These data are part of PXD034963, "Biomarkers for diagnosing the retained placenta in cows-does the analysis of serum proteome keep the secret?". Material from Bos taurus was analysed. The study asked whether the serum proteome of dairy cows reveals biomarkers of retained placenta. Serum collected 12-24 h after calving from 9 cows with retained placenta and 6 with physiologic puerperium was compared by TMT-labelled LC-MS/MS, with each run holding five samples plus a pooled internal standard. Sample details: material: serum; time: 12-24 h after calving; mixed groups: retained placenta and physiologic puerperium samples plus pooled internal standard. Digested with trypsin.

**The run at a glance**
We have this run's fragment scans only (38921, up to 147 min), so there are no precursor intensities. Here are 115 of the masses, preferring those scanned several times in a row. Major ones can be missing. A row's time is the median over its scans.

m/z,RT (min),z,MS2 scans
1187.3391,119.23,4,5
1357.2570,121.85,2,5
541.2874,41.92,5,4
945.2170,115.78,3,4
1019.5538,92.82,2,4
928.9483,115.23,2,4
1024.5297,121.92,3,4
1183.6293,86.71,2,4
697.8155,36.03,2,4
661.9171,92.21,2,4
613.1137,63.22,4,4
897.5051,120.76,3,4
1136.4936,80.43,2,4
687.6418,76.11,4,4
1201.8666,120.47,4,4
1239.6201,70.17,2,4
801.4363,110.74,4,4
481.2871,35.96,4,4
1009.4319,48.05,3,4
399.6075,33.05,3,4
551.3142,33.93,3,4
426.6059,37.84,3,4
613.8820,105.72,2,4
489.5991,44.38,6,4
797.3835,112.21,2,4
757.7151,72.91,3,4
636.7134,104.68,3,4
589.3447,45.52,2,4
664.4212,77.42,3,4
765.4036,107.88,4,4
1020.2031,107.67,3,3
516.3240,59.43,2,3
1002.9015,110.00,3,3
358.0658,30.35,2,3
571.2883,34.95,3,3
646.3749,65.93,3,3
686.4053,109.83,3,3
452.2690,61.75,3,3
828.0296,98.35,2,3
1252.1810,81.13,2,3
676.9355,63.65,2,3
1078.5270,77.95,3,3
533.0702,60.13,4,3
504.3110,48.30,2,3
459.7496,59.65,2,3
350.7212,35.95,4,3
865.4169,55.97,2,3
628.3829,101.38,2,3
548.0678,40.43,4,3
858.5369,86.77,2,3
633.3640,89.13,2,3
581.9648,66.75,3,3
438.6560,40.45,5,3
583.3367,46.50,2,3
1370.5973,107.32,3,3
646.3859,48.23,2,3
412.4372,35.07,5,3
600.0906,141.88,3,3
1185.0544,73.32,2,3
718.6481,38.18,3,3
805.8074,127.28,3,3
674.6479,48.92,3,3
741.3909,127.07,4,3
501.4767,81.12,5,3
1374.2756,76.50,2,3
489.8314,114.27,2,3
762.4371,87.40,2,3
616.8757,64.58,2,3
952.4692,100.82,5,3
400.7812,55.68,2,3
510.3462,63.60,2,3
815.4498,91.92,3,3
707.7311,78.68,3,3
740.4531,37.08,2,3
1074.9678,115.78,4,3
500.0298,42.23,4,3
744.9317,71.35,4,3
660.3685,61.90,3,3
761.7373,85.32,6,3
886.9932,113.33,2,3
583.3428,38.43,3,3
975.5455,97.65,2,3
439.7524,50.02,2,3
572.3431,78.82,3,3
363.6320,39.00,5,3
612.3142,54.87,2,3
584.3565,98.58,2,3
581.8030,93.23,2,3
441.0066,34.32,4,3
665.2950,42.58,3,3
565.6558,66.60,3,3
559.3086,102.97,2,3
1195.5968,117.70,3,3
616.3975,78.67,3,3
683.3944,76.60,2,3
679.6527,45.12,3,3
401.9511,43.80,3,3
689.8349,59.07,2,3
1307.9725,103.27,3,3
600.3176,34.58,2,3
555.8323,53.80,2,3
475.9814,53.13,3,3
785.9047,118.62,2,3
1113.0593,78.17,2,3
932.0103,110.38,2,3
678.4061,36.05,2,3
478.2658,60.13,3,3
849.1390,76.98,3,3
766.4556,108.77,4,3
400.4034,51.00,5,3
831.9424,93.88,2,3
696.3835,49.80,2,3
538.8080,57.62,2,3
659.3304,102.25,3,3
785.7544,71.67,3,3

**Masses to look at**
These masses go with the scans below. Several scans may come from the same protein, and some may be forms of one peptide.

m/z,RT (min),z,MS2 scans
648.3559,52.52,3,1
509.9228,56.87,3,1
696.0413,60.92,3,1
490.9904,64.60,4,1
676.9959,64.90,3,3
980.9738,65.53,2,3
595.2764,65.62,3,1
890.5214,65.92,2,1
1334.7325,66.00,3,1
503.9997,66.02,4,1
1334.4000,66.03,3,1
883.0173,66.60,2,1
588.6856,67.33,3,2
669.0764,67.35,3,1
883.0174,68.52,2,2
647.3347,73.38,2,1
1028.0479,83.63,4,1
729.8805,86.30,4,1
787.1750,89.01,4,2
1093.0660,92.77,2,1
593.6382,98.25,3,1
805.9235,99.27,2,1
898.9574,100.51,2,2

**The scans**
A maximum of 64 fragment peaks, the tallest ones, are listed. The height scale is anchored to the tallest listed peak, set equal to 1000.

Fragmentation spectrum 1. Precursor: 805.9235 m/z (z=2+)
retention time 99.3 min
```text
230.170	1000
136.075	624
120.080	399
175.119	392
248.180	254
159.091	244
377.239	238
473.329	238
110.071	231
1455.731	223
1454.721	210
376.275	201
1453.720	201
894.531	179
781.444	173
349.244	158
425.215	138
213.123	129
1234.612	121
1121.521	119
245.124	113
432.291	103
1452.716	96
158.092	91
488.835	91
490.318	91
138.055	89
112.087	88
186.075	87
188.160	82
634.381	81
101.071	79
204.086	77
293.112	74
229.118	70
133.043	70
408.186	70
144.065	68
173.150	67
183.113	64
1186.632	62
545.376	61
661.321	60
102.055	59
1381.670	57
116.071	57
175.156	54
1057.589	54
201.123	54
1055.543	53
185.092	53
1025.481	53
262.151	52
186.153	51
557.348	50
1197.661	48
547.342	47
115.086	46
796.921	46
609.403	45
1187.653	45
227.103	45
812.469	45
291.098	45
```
Putative peptide: (tmt)-FLGSFLYEYSR
Est. probability: 99%
Runners-up: none close
Fragment assignments:
m/z 102.055: E immonium
m/z 112.087: R-17 immonium
m/z 120.080: F immonium
m/z 136.075: Y immonium
m/z 158.092: y1-17
m/z 175.119: y1
m/z 230.170: cleaved tag
m/z 245.124: y2-17
m/z 262.151: y2
m/z 349.244: a1
m/z 377.239: b1
m/z 408.186: y3-17
m/z 425.215: y3
m/z 490.318: b2
m/z 547.342: b3
m/z 634.381: b4
m/z 781.444: b5
m/z 796.921: precursor-18^2
m/z 894.531: b6
m/z 1057.589: b7
m/z 1121.521: y9
m/z 1186.632: b8
m/z 1234.612: y10

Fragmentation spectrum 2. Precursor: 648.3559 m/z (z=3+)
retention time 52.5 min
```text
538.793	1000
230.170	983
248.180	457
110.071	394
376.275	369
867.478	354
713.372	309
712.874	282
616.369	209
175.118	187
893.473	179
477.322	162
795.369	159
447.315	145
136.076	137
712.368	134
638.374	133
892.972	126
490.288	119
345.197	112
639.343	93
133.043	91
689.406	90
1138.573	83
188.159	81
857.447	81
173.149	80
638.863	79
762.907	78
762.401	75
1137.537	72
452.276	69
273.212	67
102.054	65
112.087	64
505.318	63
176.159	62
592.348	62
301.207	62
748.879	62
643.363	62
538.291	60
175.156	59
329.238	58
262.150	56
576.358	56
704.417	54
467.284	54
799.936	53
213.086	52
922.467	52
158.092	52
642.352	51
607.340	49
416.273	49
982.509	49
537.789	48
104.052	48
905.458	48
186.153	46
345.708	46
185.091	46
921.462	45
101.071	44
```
Putative peptide: (tmt)-DVC(cam)K(tmt)N(deam)YQEAK(tmt)
Est. probability: 99%
Runners-up: none close
Fragment assignments:
m/z 101.071: Q immonium
m/z 102.054: E immonium
m/z 133.043: C(cam) immonium
m/z 136.076: Y immonium
m/z 230.170: cleaved tag
m/z 345.197: b1
m/z 376.275: y1
m/z 416.273: a2
m/z 447.315: y2
m/z 538.793: b5^2
m/z 576.358: y3
m/z 642.352: precursor-18^3
m/z 704.417: y4
m/z 748.879: b8^2
m/z 799.936: y9^2
m/z 867.478: y5
m/z 982.509: y6

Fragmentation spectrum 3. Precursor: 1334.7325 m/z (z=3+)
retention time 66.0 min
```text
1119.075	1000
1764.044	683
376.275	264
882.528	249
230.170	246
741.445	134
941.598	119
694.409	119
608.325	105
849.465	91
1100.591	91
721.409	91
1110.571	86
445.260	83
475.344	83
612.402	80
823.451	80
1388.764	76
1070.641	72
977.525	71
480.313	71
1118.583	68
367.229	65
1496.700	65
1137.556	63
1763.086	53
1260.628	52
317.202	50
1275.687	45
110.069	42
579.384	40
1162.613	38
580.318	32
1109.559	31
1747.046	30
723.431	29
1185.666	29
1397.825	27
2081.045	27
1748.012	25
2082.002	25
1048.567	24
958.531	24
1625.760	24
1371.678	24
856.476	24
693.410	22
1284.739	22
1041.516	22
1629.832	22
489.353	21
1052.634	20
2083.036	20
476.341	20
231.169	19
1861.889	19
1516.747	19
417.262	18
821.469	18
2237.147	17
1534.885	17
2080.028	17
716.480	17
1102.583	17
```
Putative peptide: (tmt)-DDPHAC(cam)YSTVFDK(tmt)LK(tmt)HLVDEPQNLIK(tmt) via the M+3 peak
Est. probability: 90%
Runners-up: none close
Fragment assignments:
m/z 110.069: H immonium
m/z 230.170: cleaved tag
m/z 317.202: a1
m/z 376.275: y1
m/z 489.353: y2
m/z 716.480: y4
m/z 941.598: y6
m/z 1052.634: y7-18
m/z 1070.641: y7
m/z 1185.666: y8
m/z 1284.739: y9
m/z 1397.825: y10
m/z 1534.885: y11

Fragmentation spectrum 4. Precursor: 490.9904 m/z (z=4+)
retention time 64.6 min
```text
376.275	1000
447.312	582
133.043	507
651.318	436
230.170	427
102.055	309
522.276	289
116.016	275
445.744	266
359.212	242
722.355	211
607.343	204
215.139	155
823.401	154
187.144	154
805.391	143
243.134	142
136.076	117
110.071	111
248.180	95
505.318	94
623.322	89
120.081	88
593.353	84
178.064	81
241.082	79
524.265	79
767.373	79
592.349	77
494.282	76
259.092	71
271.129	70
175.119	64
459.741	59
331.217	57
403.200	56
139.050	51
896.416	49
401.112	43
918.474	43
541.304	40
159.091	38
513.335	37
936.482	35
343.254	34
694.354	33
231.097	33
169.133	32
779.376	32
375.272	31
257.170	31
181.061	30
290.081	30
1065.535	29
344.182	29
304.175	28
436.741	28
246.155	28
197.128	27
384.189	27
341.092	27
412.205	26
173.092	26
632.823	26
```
Putative peptide: (tmt)-EYEATLEEC(cam)C(cam)AK(tmt)
Est. probability: 99%
Runners-up: none close
Fragment assignments:
m/z 102.055: E immonium
m/z 133.043: C(cam) immonium
m/z 136.076: Y immonium
m/z 173.092: internal AT
m/z 187.144: internal TL-28
m/z 197.128: internal TL-18
m/z 215.139: internal TL
m/z 230.170: cleaved tag
m/z 231.097: internal EE-28
m/z 241.082: internal EE-18
m/z 243.134: internal LE
m/z 259.092: internal EE
m/z 290.081: internal EC(cam)
m/z 304.175: y3^2
m/z 331.217: a1
m/z 344.182: internal TLE
m/z 359.212: b1
m/z 376.275: y1
m/z 384.189: y4^2
m/z 447.312: y2
m/z 494.282: a2
m/z 522.276: b2
m/z 607.343: y3
m/z 623.322: a3
m/z 651.318: b3
m/z 722.355: b4
m/z 767.373: y4
m/z 805.391: b5-18
m/z 823.401: b5
m/z 896.416: y5
m/z 918.474: b6-18
m/z 936.482: b6
m/z 1065.535: b7

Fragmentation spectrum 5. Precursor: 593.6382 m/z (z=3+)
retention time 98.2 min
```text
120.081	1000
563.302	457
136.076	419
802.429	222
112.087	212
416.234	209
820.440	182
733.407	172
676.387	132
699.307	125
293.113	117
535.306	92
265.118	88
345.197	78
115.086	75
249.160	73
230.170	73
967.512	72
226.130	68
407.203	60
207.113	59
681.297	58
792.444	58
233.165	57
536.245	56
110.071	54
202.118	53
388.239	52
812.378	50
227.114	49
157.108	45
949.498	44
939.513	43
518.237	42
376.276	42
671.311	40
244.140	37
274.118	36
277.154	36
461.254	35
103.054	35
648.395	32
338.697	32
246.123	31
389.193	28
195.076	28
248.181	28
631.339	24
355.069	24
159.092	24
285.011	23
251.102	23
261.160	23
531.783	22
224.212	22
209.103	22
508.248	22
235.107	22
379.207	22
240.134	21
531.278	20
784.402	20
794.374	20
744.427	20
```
Putative peptide: (tmt)-DAFLGSFLYEYS(-h2o)R
Est. probability: 65%
Runners-up: none close
Fragment assignments:
m/z 112.087: R-17 immonium
m/z 120.081: F immonium
m/z 136.076: Y immonium
m/z 157.108: y1-18
m/z 207.113: internal SF-28
m/z 226.130: y2-18
m/z 227.114: y2-17
m/z 230.170: cleaved tag
m/z 233.165: internal FL-28
m/z 235.107: internal SF
m/z 244.140: y2
m/z 249.160: internal LY-28
m/z 261.160: internal FL
m/z 265.118: internal YE-28
m/z 277.154: internal LY
m/z 293.113: internal YE
m/z 345.197: b1
m/z 388.239: a2
m/z 389.193: y3-18
m/z 407.203: y3
m/z 416.234: b2
m/z 518.237: y4-18
m/z 535.306: a3
m/z 536.245: y4
m/z 563.302: b3
m/z 648.395: a4
m/z 676.387: b4
m/z 681.297: y5-18
m/z 699.307: y5
m/z 733.407: b5
m/z 792.444: a6
m/z 802.429: b6-18
m/z 820.440: b6
m/z 939.513: a7
m/z 949.498: b7-18
m/z 967.512: b7

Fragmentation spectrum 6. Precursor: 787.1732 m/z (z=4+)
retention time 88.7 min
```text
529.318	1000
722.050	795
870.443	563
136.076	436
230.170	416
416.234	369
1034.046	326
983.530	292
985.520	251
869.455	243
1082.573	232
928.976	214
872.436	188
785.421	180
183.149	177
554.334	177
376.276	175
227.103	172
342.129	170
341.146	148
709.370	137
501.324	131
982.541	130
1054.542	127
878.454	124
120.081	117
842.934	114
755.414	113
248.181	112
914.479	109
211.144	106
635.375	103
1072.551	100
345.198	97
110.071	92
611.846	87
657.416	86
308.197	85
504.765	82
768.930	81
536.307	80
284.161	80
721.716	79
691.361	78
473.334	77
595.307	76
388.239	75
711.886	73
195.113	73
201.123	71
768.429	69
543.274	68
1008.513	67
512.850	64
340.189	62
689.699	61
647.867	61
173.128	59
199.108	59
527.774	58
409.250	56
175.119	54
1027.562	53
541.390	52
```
Putative peptide: (tmt)-DAIPENLPPLTADFAEDK(tmt)DVC(cam)K(tmt)
Est. probability: 99%
Runners-up: none close
Fragment assignments:
m/z 120.081: F immonium
m/z 183.149: internal IP-28
m/z 195.113: internal PP
m/z 199.108: internal PE-28
m/z 211.144: internal IP
m/z 227.103: internal PE
m/z 230.170: cleaved tag
m/z 308.197: internal LPP
m/z 340.189: internal IPE
m/z 341.146: internal PEN
m/z 345.198: b1
m/z 376.276: y1
m/z 388.239: a2
m/z 416.234: b2
m/z 501.324: a3
m/z 529.318: b3
m/z 536.307: y2
m/z 554.334: y5^2
m/z 595.307: internal PPLTAD
m/z 611.846: y6^2
m/z 635.375: y3
m/z 689.699: y14^3
m/z 711.886: y8^2
m/z 722.050: y15^3
m/z 755.414: b5
m/z 785.421: y9^2
m/z 842.934: y10^2
m/z 869.455: b6
m/z 878.454: y11^2
m/z 928.976: y12^2
m/z 982.541: b7
m/z 985.520: y13^2
m/z 1034.046: y14^2
m/z 1082.573: y15^2

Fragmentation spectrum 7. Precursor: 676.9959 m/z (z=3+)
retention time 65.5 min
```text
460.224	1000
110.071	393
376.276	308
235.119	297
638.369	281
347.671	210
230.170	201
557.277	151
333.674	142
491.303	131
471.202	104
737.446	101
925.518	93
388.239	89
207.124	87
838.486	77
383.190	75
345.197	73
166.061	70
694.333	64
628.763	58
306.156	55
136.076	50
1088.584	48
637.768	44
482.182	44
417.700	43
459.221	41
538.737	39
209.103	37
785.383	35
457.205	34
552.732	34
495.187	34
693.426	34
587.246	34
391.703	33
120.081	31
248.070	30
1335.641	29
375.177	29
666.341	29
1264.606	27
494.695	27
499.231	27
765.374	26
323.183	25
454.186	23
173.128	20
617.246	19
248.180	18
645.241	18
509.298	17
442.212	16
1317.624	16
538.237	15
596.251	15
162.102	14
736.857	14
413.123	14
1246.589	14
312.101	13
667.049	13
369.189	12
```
Putative peptide: no reliable match

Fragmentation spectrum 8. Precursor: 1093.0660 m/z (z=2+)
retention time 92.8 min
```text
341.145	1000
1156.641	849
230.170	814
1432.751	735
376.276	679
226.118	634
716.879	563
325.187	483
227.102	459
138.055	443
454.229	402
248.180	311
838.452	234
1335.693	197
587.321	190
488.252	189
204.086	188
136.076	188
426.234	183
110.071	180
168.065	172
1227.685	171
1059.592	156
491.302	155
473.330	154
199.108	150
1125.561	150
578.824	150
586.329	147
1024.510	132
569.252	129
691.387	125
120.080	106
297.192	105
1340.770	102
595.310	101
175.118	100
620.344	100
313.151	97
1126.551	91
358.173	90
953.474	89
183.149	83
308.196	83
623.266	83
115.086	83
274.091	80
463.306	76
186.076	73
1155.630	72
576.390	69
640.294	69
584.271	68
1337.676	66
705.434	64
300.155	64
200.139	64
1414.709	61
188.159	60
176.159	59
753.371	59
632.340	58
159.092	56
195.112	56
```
Putative peptide: DAIPENLPPLTADFAEDK(tmt)
Est. probability: 99%
Runners-up: none close
Fragment assignments:
m/z 120.080: F immonium
m/z 230.170: cleaved tag
m/z 300.155: b3
m/z 308.196: internal LPP
m/z 325.187: internal NLP
m/z 341.145: internal PEN
m/z 376.276: y1
m/z 454.229: internal IPEN
m/z 491.302: y2
m/z 595.310: internal PPLTAD
m/z 620.344: y3
m/z 623.266: b6-17
m/z 640.294: b6
m/z 691.387: y4
m/z 716.879: y11^2
m/z 753.371: b7
m/z 838.452: y5
m/z 953.474: y6
m/z 1024.510: y7
m/z 1125.561: y8
m/z 1335.693: y10
m/z 1432.751: y11

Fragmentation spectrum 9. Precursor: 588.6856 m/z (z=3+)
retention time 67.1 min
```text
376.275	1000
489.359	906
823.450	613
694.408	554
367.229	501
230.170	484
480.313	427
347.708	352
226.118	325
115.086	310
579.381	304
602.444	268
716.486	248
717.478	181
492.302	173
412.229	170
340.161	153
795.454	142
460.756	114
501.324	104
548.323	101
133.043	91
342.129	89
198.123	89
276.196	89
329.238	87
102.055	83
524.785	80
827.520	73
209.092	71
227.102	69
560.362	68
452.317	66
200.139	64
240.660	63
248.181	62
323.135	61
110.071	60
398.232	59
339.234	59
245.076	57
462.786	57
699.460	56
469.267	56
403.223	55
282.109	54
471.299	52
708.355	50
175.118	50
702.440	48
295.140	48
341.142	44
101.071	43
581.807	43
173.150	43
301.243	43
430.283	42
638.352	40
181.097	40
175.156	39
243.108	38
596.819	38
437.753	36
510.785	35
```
Putative peptide: (tmt)-HLVDEPQNLIK(tmt)
Est. probability: 99%
Runners-up: none close
Fragment assignments:
m/z 101.071: Q immonium
m/z 102.055: E immonium
m/z 110.071: H immonium
m/z 198.123: internal PQ-28
m/z 209.092: internal EP-18
m/z 226.118: internal PQ
m/z 227.102: internal EP
m/z 230.170: cleaved tag
m/z 240.660: b2^2
m/z 243.108: internal QN
m/z 245.076: internal DE
m/z 339.234: a1
m/z 340.161: internal PQN
m/z 342.129: internal DEP
m/z 347.708: b4^2
m/z 367.229: b1
m/z 376.275: y1
m/z 403.223: b5-18^2
m/z 412.229: b5^2
m/z 452.317: a2
m/z 460.756: b6^2
m/z 462.786: y6-17^2
m/z 471.299: y6^2
m/z 480.313: b2
m/z 489.359: y2
m/z 524.785: b7^2
m/z 579.381: b3
m/z 581.807: b8^2
m/z 602.444: y3
m/z 638.352: b9^2
m/z 694.408: b4
m/z 699.460: y4-17
m/z 716.486: y4
m/z 795.454: a5
m/z 823.450: b5
m/z 827.520: y5-17

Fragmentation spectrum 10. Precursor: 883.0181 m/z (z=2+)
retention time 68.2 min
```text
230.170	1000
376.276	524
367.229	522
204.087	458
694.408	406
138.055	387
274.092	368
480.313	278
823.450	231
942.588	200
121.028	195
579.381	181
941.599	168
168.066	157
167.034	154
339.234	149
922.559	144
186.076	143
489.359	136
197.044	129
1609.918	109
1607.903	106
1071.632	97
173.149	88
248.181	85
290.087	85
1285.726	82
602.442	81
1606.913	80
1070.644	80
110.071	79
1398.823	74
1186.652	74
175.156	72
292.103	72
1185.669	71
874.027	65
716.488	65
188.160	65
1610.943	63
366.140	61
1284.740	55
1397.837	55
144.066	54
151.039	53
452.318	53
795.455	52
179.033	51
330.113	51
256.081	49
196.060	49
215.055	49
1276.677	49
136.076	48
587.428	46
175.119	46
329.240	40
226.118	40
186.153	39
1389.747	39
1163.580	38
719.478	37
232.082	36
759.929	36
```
Against scan 9, the neutral mass is about 0.99 Da heavier. Recurring here: scan 9's b2, b3, b4, b5, y1, y2, y3 and y4.
Putative peptide: (tmt)-HLVDEPQ(deam)NLIK(tmt)
Est. probability: 95%
Runners-up: none close
Fragment assignments:
m/z 110.071: H immonium
m/z 230.170: cleaved tag
m/z 339.234: a1
m/z 367.229: b1
m/z 376.276: y1
m/z 452.318: a2
m/z 480.313: b2
m/z 489.359: y2
m/z 579.381: b3
m/z 602.442: y3
m/z 694.408: b4
m/z 716.488: y4
m/z 795.455: a5
m/z 823.450: b5
m/z 942.588: y6
m/z 1071.632: y7
m/z 1163.580: b8
m/z 1186.652: y8
m/z 1276.677: b9
m/z 1285.726: y9
m/z 1389.747: b10
m/z 1398.823: y10

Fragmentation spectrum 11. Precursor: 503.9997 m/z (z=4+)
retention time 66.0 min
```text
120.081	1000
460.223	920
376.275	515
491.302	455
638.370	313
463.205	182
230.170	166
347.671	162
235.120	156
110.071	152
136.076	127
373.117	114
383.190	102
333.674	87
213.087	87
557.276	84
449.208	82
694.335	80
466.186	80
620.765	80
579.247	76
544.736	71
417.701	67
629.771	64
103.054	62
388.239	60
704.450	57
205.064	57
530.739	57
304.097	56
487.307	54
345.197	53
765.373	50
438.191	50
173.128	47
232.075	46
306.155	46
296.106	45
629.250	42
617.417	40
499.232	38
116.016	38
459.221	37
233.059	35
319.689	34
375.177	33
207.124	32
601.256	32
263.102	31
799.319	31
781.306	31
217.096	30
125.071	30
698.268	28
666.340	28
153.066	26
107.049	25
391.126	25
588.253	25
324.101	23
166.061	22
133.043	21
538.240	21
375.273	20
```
Putative peptide: (tmt)-DDPHAC(cam)YSTVFDK(tmt)
Est. probability: 99%
Runners-up: none close
Fragment assignments:
m/z 110.071: H immonium
m/z 120.081: F immonium
m/z 133.043: C(cam) immonium
m/z 136.076: Y immonium
m/z 207.124: internal PH-28
m/z 213.087: internal DP
m/z 230.170: cleaved tag
m/z 232.075: internal AC(cam)
m/z 235.120: internal PH
m/z 263.102: internal FD
m/z 296.106: internal C(cam)Y-28
m/z 306.155: internal PHA
m/z 319.689: y3^2
m/z 324.101: internal C(cam)Y
m/z 345.197: b1
m/z 347.671: b4^2
m/z 376.275: y1
m/z 383.190: b5^2
m/z 460.223: b2
m/z 463.205: b6^2
m/z 466.186: internal PHAC(cam)
m/z 491.302: y2
m/z 544.736: b7^2
m/z 557.276: b3
m/z 579.247: b8-18^2
m/z 588.253: b8^2
m/z 629.250: internal PHAC(cam)Y
m/z 629.771: b9-18^2
m/z 638.370: y3
m/z 666.340: a4
m/z 694.335: b4
m/z 765.373: b5

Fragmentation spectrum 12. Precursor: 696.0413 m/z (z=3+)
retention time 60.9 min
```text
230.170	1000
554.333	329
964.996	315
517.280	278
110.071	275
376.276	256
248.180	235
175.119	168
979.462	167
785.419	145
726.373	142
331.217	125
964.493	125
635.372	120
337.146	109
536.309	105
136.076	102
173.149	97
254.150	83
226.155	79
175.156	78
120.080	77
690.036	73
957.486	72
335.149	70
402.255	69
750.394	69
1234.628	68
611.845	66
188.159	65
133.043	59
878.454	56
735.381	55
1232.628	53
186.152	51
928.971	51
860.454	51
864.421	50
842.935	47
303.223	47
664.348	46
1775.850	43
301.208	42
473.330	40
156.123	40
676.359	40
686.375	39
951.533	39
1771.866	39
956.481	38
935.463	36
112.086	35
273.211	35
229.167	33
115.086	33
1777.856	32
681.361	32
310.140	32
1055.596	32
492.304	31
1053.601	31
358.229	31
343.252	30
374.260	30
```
Compared with scan 6, the neutral mass is about 1059.56 Da lighter. The peaks in common include that scan's y1, y2, y3, y5^2, y6^2, y9^2, y10^2 and y11^2.
Putative peptide: (tmt)-TADFAEDK(tmt)DVC(cam)K(tmt)
Est. probability: 99%
Runners-up: none close
Fragment assignments:
m/z 120.080: F immonium
m/z 133.043: C(cam) immonium
m/z 230.170: cleaved tag
m/z 303.223: a1
m/z 331.217: b1
m/z 374.260: a2
m/z 376.276: y1
m/z 402.255: b2
m/z 517.280: b3
m/z 536.309: y2
m/z 554.333: y5^2
m/z 611.845: y6^2
m/z 635.372: y3
m/z 664.348: b4
m/z 676.359: y7^2
m/z 690.036: precursor-18^3
m/z 726.373: b9^2
m/z 735.381: b5
m/z 750.394: y4
m/z 785.419: y9^2
m/z 842.935: y10^2
m/z 864.421: b6
m/z 878.454: y11^2
m/z 979.462: b7

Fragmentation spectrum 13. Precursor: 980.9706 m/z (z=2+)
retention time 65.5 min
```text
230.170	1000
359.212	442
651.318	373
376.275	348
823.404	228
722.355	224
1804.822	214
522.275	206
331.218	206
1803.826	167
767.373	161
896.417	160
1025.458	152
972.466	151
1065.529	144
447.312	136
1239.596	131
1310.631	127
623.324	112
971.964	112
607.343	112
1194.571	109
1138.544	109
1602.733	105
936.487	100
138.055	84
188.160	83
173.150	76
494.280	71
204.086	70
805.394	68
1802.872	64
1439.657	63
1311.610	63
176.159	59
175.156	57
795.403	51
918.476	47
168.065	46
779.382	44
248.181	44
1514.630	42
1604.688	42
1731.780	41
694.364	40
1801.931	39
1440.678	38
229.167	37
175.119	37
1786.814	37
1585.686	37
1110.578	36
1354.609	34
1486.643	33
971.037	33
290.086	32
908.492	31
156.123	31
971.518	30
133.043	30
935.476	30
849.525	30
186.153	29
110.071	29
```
Same neutral mass as scan 4, at another charge. Recurring here: scan 4's b5, b6, b7, y1, y2, y3, y4 and y5.
Putative peptide: (tmt)-EYEATLEEC(cam)C(cam)AK(tmt)
Est. probability: 99%
Runners-up: none close
Fragment assignments:
m/z 133.043: C(cam) immonium
m/z 230.170: cleaved tag
m/z 331.218: a1
m/z 359.212: b1
m/z 376.275: y1
m/z 447.312: y2
m/z 494.280: a2
m/z 522.275: b2
m/z 607.343: y3
m/z 623.324: a3
m/z 651.318: b3
m/z 694.364: a4
m/z 722.355: b4
m/z 767.373: y4
m/z 795.403: a5
m/z 805.394: b5-18
m/z 823.404: b5
m/z 896.417: y5
m/z 908.492: a6
m/z 918.476: b6-18
m/z 936.487: b6
m/z 971.964: precursor-18^2
m/z 972.466: precursor-17^2
m/z 1025.458: y6
m/z 1065.529: b7
m/z 1138.544: y7
m/z 1194.571: b8
m/z 1239.596: y8
m/z 1310.631: y9
m/z 1354.609: b9
m/z 1439.657: y10
m/z 1486.643: a10
m/z 1514.630: b10
m/z 1602.733: y11

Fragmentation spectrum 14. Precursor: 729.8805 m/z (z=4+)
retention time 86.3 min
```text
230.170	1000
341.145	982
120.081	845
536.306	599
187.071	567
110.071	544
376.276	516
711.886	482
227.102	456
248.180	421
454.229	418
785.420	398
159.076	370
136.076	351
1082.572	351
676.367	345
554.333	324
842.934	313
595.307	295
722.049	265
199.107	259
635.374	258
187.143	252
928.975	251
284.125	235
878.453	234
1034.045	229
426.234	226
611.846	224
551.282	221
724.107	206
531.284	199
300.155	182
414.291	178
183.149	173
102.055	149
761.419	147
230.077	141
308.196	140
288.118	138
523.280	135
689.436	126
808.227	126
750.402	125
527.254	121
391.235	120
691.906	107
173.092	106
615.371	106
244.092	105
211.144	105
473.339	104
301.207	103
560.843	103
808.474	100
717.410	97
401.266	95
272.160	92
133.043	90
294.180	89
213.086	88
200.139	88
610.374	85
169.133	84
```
Compared with scan 6, the neutral mass is about 229.17 Da lighter. Shared peaks include scan 6's y8^2, y9^2, y10^2, y11^2, y12^2, y14^2, y15^2 and y15^3. Shifted by that mass: that scan's b3 to 300.155.
Putative peptide: DAIPENLPPLTADFAEDK(tmt)DVC(cam)K(tmt)
Est. probability: 99%
Runners-up: none close
Fragment assignments:
m/z 102.055: E immonium
m/z 120.081: F immonium
m/z 133.043: C(cam) immonium
m/z 159.076: a2
m/z 173.092: internal TA
m/z 183.149: internal IP-28
m/z 187.071: b2
m/z 199.107: internal PE-28
m/z 211.144: internal IP
m/z 227.102: internal PE
m/z 230.170: cleaved tag
m/z 244.092: internal EN
m/z 272.160: a3
m/z 288.118: internal TAD
m/z 300.155: b3
m/z 308.196: internal LPP
m/z 341.145: internal PEN
m/z 376.276: y1
m/z 454.229: internal IPEN
m/z 536.306: y2
m/z 551.282: internal PENLP
m/z 554.333: y5^2
m/z 595.307: internal PPLTAD
m/z 611.846: y6^2
m/z 635.374: y3
m/z 676.367: y7^2
m/z 711.886: y8^2
m/z 722.049: y15^3
m/z 750.402: y4
m/z 785.420: y9^2
m/z 842.934: y10^2
m/z 878.453: y11^2
m/z 928.975: y12^2
m/z 1034.045: y14^2
m/z 1082.572: y15^2

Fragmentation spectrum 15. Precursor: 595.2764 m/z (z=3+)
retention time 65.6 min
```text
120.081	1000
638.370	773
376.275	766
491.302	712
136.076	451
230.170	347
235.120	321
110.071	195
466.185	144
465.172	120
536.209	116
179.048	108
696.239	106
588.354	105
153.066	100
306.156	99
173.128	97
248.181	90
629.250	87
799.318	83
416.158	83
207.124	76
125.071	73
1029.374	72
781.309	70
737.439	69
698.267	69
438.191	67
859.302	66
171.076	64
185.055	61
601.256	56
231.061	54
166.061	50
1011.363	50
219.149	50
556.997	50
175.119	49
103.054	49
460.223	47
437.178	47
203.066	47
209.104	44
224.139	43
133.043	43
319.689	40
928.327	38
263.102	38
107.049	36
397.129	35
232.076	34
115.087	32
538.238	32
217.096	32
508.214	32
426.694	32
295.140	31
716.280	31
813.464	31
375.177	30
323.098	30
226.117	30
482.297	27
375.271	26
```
Against scan 11, this peptide measures about 229.16 Da lighter. The peaks in common include scan 11's y1, y2, y3 and y3^2. Shifted by that mass: that scan's b2 to 231.061, b4 to 465.172, b5 to 536.209.
Putative peptide: DDPHAC(cam)YSTVFDK(tmt)
Est. probability: 99%
Runners-up: none close
Fragment assignments:
m/z 110.071: H immonium
m/z 120.081: F immonium
m/z 133.043: C(cam) immonium
m/z 136.076: Y immonium
m/z 203.066: a2
m/z 207.124: internal PH-28
m/z 209.104: internal HA
m/z 230.170: cleaved tag
m/z 231.061: b2
m/z 232.076: internal AC(cam)
m/z 235.120: internal PH
m/z 263.102: internal FD
m/z 306.156: internal PHA
m/z 319.689: y3^2
m/z 376.275: y1
m/z 437.178: a4
m/z 465.172: b4
m/z 466.185: internal PHAC(cam)
m/z 491.302: y2
m/z 508.214: a5
m/z 536.209: b5
m/z 629.250: internal PHAC(cam)Y
m/z 638.370: y3
m/z 696.239: b6
m/z 716.280: internal PHAC(cam)YS
m/z 737.439: y4
m/z 859.302: b7
m/z 928.327: b8-18
m/z 1029.374: b9-18

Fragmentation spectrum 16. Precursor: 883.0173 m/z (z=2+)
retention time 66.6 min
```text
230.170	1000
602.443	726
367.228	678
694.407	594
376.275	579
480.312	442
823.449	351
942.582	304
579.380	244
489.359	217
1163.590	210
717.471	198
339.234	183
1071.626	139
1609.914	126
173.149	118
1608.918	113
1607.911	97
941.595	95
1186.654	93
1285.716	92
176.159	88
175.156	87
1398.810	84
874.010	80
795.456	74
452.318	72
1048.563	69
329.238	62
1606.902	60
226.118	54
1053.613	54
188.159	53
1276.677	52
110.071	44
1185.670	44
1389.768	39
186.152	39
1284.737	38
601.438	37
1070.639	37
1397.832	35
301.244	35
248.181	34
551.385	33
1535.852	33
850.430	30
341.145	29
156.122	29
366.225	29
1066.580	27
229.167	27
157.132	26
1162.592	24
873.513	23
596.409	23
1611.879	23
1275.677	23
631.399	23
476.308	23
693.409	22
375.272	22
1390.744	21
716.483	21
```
The same precursor as scan 10, but 2 min earlier. A modification may sit on another residue here, which would move the fragments between the two sites. Recurring here: scan 10's y1, y2, y3, y6, y7, y8, y9 and y10.
Putative peptide: (tmt)-HLVDEPQN(deam)LIK(tmt)
Est. probability: 99%
Runners-up: none close
Fragment assignments:
m/z 110.071: H immonium
m/z 226.118: internal PQ
m/z 230.170: cleaved tag
m/z 339.234: a1
m/z 341.145: internal PQN(deam)
m/z 367.228: b1
m/z 376.275: y1
m/z 452.318: a2
m/z 480.312: b2
m/z 489.359: y2
m/z 551.385: a3
m/z 579.380: b3
m/z 602.443: y3
m/z 694.407: b4
m/z 717.471: y4
m/z 795.456: a5
m/z 823.449: b5
m/z 874.010: precursor-18^2
m/z 942.582: y6
m/z 1048.563: b7
m/z 1053.613: y7-18
m/z 1071.626: y7
m/z 1163.590: b8
m/z 1186.654: y8
m/z 1276.677: b9
m/z 1285.716: y9
m/z 1389.768: b10
m/z 1398.810: y10

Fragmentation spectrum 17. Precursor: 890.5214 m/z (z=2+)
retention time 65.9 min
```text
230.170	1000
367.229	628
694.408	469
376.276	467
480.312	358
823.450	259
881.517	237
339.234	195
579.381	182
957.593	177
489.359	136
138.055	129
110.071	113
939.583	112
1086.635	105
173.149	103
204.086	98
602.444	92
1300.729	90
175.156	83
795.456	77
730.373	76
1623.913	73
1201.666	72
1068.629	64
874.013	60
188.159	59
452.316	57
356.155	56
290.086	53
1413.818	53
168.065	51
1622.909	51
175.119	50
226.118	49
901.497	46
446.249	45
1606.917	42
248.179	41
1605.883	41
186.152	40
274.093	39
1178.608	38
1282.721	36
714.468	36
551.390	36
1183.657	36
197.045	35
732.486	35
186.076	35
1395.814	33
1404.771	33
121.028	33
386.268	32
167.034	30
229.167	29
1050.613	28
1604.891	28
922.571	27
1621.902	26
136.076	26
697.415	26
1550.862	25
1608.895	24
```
Putative peptide: (tmt)-HLVDEP(ox)QNLIK(tmt)
Est. probability: 45%
Runners-up: none close
Fragment assignments:
m/z 110.071: H immonium
m/z 230.170: cleaved tag
m/z 339.234: a1
m/z 356.155: internal P(ox)QN
m/z 367.229: b1
m/z 376.276: y1
m/z 452.316: a2
m/z 480.312: b2
m/z 489.359: y2
m/z 551.390: a3
m/z 579.381: b3
m/z 602.444: y3
m/z 694.408: b4
m/z 795.456: a5
m/z 823.450: b5
m/z 881.517: precursor-18^2
m/z 957.593: y6
m/z 1068.629: y7-18
m/z 1086.635: y7
m/z 1178.608: b8
m/z 1183.657: y8-18
m/z 1201.666: y8
m/z 1282.721: y9-18
m/z 1300.729: y9
m/z 1395.814: y10-18
m/z 1404.771: b10
m/z 1413.818: y10

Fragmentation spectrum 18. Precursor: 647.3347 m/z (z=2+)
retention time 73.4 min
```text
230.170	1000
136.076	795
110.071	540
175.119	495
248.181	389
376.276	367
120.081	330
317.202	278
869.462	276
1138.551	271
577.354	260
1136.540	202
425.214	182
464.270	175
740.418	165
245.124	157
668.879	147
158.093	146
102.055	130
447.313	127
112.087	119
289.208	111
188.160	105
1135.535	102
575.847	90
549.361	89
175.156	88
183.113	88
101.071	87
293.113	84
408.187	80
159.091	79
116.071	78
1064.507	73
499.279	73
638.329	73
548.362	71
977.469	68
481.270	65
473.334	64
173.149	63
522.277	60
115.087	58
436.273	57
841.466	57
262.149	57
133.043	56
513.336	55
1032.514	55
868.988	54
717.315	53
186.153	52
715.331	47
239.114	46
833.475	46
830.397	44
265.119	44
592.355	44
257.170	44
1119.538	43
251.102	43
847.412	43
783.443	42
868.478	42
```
Relative to scan 1, this peptide measures about 317.18 Da lighter. Shared peaks include that scan's y1, y2 and y3. Shifted by that mass: scan 1's b4 to 317.202 (b1 here), b5 to 464.270 (b2 here), b6 to 577.354 (b3 here), b7 to 740.418 (b4 here), b8 to 869.462 (b5 here).
Putative peptide: (tmt)-SFLYEYSR
Est. probability: 99%
Runners-up: none close
Fragment assignments:
m/z 102.055: E immonium
m/z 112.087: R-17 immonium
m/z 120.081: F immonium
m/z 136.076: Y immonium
m/z 158.093: y1-17
m/z 175.119: y1
m/z 230.170: cleaved tag
m/z 245.124: y2-17
m/z 251.102: internal YS
m/z 262.149: y2
m/z 265.119: internal YE-28
m/z 289.208: a1
m/z 293.113: internal YE
m/z 317.202: b1
m/z 408.187: y3-17
m/z 425.214: y3
m/z 436.273: a2
m/z 464.270: b2
m/z 549.361: a3
m/z 577.354: b3
m/z 638.329: precursor-18^2
m/z 717.315: y5
m/z 740.418: b4
m/z 830.397: y6
m/z 841.466: a5
m/z 869.462: b5
m/z 977.469: y7
m/z 1032.514: b6

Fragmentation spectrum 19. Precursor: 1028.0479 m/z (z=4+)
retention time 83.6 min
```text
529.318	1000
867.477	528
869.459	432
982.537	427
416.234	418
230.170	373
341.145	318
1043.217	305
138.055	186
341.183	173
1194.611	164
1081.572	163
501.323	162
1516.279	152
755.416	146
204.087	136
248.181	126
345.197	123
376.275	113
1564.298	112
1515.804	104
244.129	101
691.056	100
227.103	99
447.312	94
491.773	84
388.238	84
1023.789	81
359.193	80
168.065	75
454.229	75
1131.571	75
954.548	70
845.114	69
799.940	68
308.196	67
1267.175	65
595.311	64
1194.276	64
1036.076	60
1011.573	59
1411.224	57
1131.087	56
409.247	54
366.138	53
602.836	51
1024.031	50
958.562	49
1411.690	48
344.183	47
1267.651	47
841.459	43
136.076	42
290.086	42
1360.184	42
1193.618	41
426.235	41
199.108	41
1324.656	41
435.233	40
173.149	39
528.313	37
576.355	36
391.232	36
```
Compared with scan 2, the neutral mass is about 2166.12 Da heavier. Recurring here: that scan's b1, y1, y2, y3, y5 and y9^2.
Putative peptide: (tmt)-DAIPENLPPLTADFAEDK(tmt)DVC(cam)K(tmt)N(deam)YQEAK(tmt)
Est. probability: 98%
Runners-up: none close
Fragment assignments:
m/z 136.076: Y immonium
m/z 199.108: internal PE-28
m/z 227.103: internal PE
m/z 230.170: cleaved tag
m/z 308.196: internal LPP
m/z 341.145: internal PEN
m/z 345.197: b1
m/z 376.275: y1
m/z 388.238: a2
m/z 409.247: internal PPLT
m/z 416.234: b2
m/z 447.312: y2
m/z 454.229: internal IPEN
m/z 501.323: a3
m/z 529.318: b3
m/z 576.355: y3
m/z 595.311: internal PPLTAD
m/z 691.056: y11^3
m/z 755.416: b5
m/z 799.940: y9^2
m/z 841.459: a6
m/z 845.114: y15^3
m/z 867.477: y5
m/z 869.459: b6
m/z 954.548: a7
m/z 982.537: b7
m/z 1023.789: precursor-17^4
m/z 1024.031: precursor-17^4 M+1
m/z 1036.076: y11^2
m/z 1043.217: b22^3
m/z 1081.572: b23^3
m/z 1193.618: y14^2
m/z 1194.276: y25^3
m/z 1194.611: y25^3 M+1
m/z 1267.175: y15^2
m/z 1324.656: y16^2
m/z 1360.184: y17^2
m/z 1515.804: y20^2
m/z 1564.298: y21^2

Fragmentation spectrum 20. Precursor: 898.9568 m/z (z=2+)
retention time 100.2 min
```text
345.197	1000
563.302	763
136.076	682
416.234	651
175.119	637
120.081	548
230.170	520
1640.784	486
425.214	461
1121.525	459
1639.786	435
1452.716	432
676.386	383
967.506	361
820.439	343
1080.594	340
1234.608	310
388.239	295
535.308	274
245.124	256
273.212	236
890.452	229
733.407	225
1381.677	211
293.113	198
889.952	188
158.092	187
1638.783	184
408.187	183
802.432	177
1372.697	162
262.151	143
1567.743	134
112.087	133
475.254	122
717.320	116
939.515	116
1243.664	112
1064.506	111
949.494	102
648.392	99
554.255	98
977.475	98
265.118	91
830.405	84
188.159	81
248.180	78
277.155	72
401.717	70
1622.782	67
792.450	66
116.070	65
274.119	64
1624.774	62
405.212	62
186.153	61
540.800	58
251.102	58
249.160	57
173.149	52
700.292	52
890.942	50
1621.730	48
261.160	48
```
Compared with scan 1, the neutral mass is about 186.07 Da heavier. The peaks in common include that scan's y1, y2, y3, y9 and y10. Moved by the same mass: that scan's b1 to 563.302 (b3 here), b2 to 676.386 (b4 here), b3 to 733.407 (b5 here), b4 to 820.439 (b6 here), b5 to 967.506 (b7 here).
Putative peptide: (tmt)-DAFLGSFLYEYSR
Est. probability: 99%
Runners-up: none close
Fragment assignments:
m/z 112.087: R-17 immonium
m/z 120.081: F immonium
m/z 136.076: Y immonium
m/z 158.092: y1-17
m/z 175.119: y1
m/z 230.170: cleaved tag
m/z 245.124: y2-17
m/z 249.160: internal LY-28
m/z 251.102: internal YS
m/z 261.160: internal FL
m/z 262.151: y2
m/z 265.118: internal YE-28
m/z 277.155: internal LY
m/z 293.113: internal YE
m/z 345.197: b1
m/z 388.239: a2
m/z 405.212: internal FLGS
m/z 408.187: y3-17
m/z 416.234: b2
m/z 425.214: y3
m/z 535.308: a3
m/z 554.255: y4
m/z 563.302: b3
m/z 648.392: a4
m/z 676.386: b4
m/z 700.292: y5-17
m/z 717.320: y5
m/z 733.407: b5
m/z 792.450: a6
m/z 802.432: b6-18
m/z 820.439: b6
m/z 830.405: y6
m/z 889.952: precursor-18^2
m/z 890.452: precursor-18^2 M+1
m/z 939.515: a7
m/z 949.494: b7-18
m/z 967.506: b7
m/z 977.475: y7
m/z 1064.506: y8
m/z 1080.594: b8
m/z 1121.525: y9
m/z 1234.608: y10
m/z 1243.664: b9
m/z 1372.697: b10
m/z 1381.677: y11
m/z 1452.716: y12
m/z 1622.782: b12

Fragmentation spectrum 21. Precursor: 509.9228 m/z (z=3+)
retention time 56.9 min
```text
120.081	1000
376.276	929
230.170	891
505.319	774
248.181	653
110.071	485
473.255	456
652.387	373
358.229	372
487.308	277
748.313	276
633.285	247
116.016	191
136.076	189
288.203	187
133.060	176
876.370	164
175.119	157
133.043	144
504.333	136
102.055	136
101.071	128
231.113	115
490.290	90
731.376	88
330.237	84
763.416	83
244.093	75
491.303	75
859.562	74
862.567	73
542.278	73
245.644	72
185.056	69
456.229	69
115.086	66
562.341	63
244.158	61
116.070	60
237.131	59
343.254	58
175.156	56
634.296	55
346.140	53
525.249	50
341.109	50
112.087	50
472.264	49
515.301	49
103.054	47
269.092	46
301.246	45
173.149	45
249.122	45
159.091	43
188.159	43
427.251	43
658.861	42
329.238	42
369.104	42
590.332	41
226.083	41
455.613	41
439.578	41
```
Putative peptide: (tmt)-QN(deam)C(cam)DQFEK(tmt)
Est. probability: 99%
Runners-up: none close
Fragment assignments:
m/z 101.071: Q immonium
m/z 102.055: E immonium
m/z 120.081: F immonium
m/z 133.043: C(cam) immonium
m/z 230.170: cleaved tag
m/z 244.093: internal DQ
m/z 244.158: y2-18^2
m/z 330.237: a1
m/z 358.229: b1
m/z 376.276: y1
m/z 456.229: b2-17
m/z 473.255: b2
m/z 487.308: y2-18
m/z 505.319: y2
m/z 633.285: b3
m/z 652.387: y3
m/z 748.313: b4
m/z 763.416: y4-17
m/z 876.370: b5

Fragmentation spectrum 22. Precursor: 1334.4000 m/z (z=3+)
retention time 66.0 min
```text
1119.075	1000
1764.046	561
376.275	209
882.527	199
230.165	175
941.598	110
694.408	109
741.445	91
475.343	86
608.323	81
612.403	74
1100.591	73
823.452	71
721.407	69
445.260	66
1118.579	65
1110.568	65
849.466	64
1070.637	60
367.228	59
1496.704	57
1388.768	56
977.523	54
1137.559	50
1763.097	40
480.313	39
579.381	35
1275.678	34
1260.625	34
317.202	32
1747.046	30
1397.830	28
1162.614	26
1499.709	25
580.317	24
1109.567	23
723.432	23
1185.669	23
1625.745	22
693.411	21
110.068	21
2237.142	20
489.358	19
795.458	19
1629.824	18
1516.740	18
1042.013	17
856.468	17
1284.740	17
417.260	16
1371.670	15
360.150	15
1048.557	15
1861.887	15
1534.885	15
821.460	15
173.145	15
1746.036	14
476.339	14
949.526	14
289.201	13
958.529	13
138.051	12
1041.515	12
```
Putative peptide: (tmt)-DDPHAC(cam)YSTVFDK(tmt)LK(tmt)HLVDEPQNLIK(tmt) via the M+2 peak
Est. probability: 90%
Runners-up: none close
Fragment assignments:
m/z 317.202: a1
m/z 376.275: y1
m/z 489.358: y2
m/z 941.598: y6
m/z 1070.637: y7
m/z 1185.669: y8
m/z 1284.740: y9
m/z 1397.830: y10
m/z 1534.885: y11

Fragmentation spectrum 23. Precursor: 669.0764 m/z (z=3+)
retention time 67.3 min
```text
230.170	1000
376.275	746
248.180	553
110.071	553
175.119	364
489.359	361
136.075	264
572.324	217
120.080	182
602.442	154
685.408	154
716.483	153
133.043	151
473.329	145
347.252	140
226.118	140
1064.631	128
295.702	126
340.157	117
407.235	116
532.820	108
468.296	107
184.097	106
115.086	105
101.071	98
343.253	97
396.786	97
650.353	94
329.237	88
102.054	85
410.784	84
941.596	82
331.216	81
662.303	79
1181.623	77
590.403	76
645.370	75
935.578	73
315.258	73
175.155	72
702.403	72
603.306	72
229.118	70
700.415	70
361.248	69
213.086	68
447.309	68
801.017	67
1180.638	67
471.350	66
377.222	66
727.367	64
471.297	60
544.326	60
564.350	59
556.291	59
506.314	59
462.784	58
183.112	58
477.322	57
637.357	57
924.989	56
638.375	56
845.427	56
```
Against scan 9, this peptide measures about 241.17 Da heavier. Recurring here: that scan's y1, y2, y3, y4 and y6^2. Moved by the same mass, divided by the ion's charge: scan 9's b2^2 to 361.248 (b4^2 here), b4 to 935.578 (b6 here), b4^2 to 468.296 (b6^2 here), b5 to 1064.631 (b7 here), b5^2 to 532.820 (b7^2 here).
Putative peptide: LK(tmt)HLVDEPQNLIK(tmt)
Est. probability: 99%
Runners-up: none close
Fragment assignments:
m/z 101.071: Q immonium
m/z 102.054: E immonium
m/z 110.071: H immonium
m/z 230.170: cleaved tag
m/z 295.702: b3-18^2
m/z 361.248: b4^2
m/z 376.275: y1
m/z 410.784: b5^2
m/z 462.784: y6-17^2
m/z 468.296: b6^2
m/z 471.297: y6^2
m/z 471.350: b2
m/z 489.359: y2
m/z 532.820: b7^2
m/z 590.403: b3-18
m/z 602.442: y3
m/z 645.370: b9^2
m/z 702.403: b10^2
m/z 716.483: y4
m/z 935.578: b6
m/z 941.596: y6
m/z 1064.631: b7

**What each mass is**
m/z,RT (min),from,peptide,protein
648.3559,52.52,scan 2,(tmt)-DVC(cam)K(tmt)N(deam)YQEAK(tmt),ALB
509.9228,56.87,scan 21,(tmt)-QN(deam)C(cam)DQFEK(tmt),ALB
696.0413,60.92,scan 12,(tmt)-TADFAEDK(tmt)DVC(cam)K(tmt),ALB
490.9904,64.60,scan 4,(tmt)-EYEATLEEC(cam)C(cam)AK(tmt),ALB
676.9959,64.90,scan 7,unknown,-
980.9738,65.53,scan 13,(tmt)-EYEATLEEC(cam)C(cam)AK(tmt),ALB
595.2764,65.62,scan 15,DDPHAC(cam)YSTVFDK(tmt),ALB
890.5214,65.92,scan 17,(tmt)-HLVDEP(ox)QNLIK(tmt) (only a guess),"ALB, if the peptide is right"
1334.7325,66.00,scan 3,(tmt)-DDPHAC(cam)YSTVFDK(tmt)LK(tmt)HLVDEPQNLIK(tmt) via the M+3 peak,ALB
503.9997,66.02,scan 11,(tmt)-DDPHAC(cam)YSTVFDK(tmt),ALB
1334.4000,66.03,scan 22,(tmt)-DDPHAC(cam)YSTVFDK(tmt)LK(tmt)HLVDEPQNLIK(tmt) via the M+2 peak,ALB
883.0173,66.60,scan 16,(tmt)-HLVDEPQN(deam)LIK(tmt),ALB
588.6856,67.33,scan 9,(tmt)-HLVDEPQNLIK(tmt),ALB
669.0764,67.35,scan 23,LK(tmt)HLVDEPQNLIK(tmt),ALB
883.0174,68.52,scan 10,(tmt)-HLVDEPQ(deam)NLIK(tmt),ALB
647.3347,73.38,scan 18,(tmt)-SFLYEYSR,ALB
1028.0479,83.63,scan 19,(tmt)-DAIPENLPPLTADFAEDK(tmt)DVC(cam)K(tmt)N(deam)YQEAK(tmt),ALB
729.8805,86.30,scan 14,DAIPENLPPLTADFAEDK(tmt)DVC(cam)K(tmt),ALB
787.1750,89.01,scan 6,(tmt)-DAIPENLPPLTADFAEDK(tmt)DVC(cam)K(tmt),ALB
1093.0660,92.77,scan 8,DAIPENLPPLTADFAEDK(tmt),ALB
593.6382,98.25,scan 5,(tmt)-DAFLGSFLYEYS(-h2o)R (uncertain),"ALB, if the peptide is right"
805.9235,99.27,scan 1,(tmt)-FLGSFLYEYSR,ALB
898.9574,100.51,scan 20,(tmt)-DAFLGSFLYEYSR,ALB

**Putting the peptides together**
- Scans 1, 2, 3, 4, 6, 8, 9, 10, 11, 12, 13, 14, 15, 16, 18, 19, 20, 21, 22 and 23: 14 peptides of Albumin (ALB, P02769). These scans cover residues 319-359 and 375-420 of its 607 residues. Scans 5 and 17 may belong here too.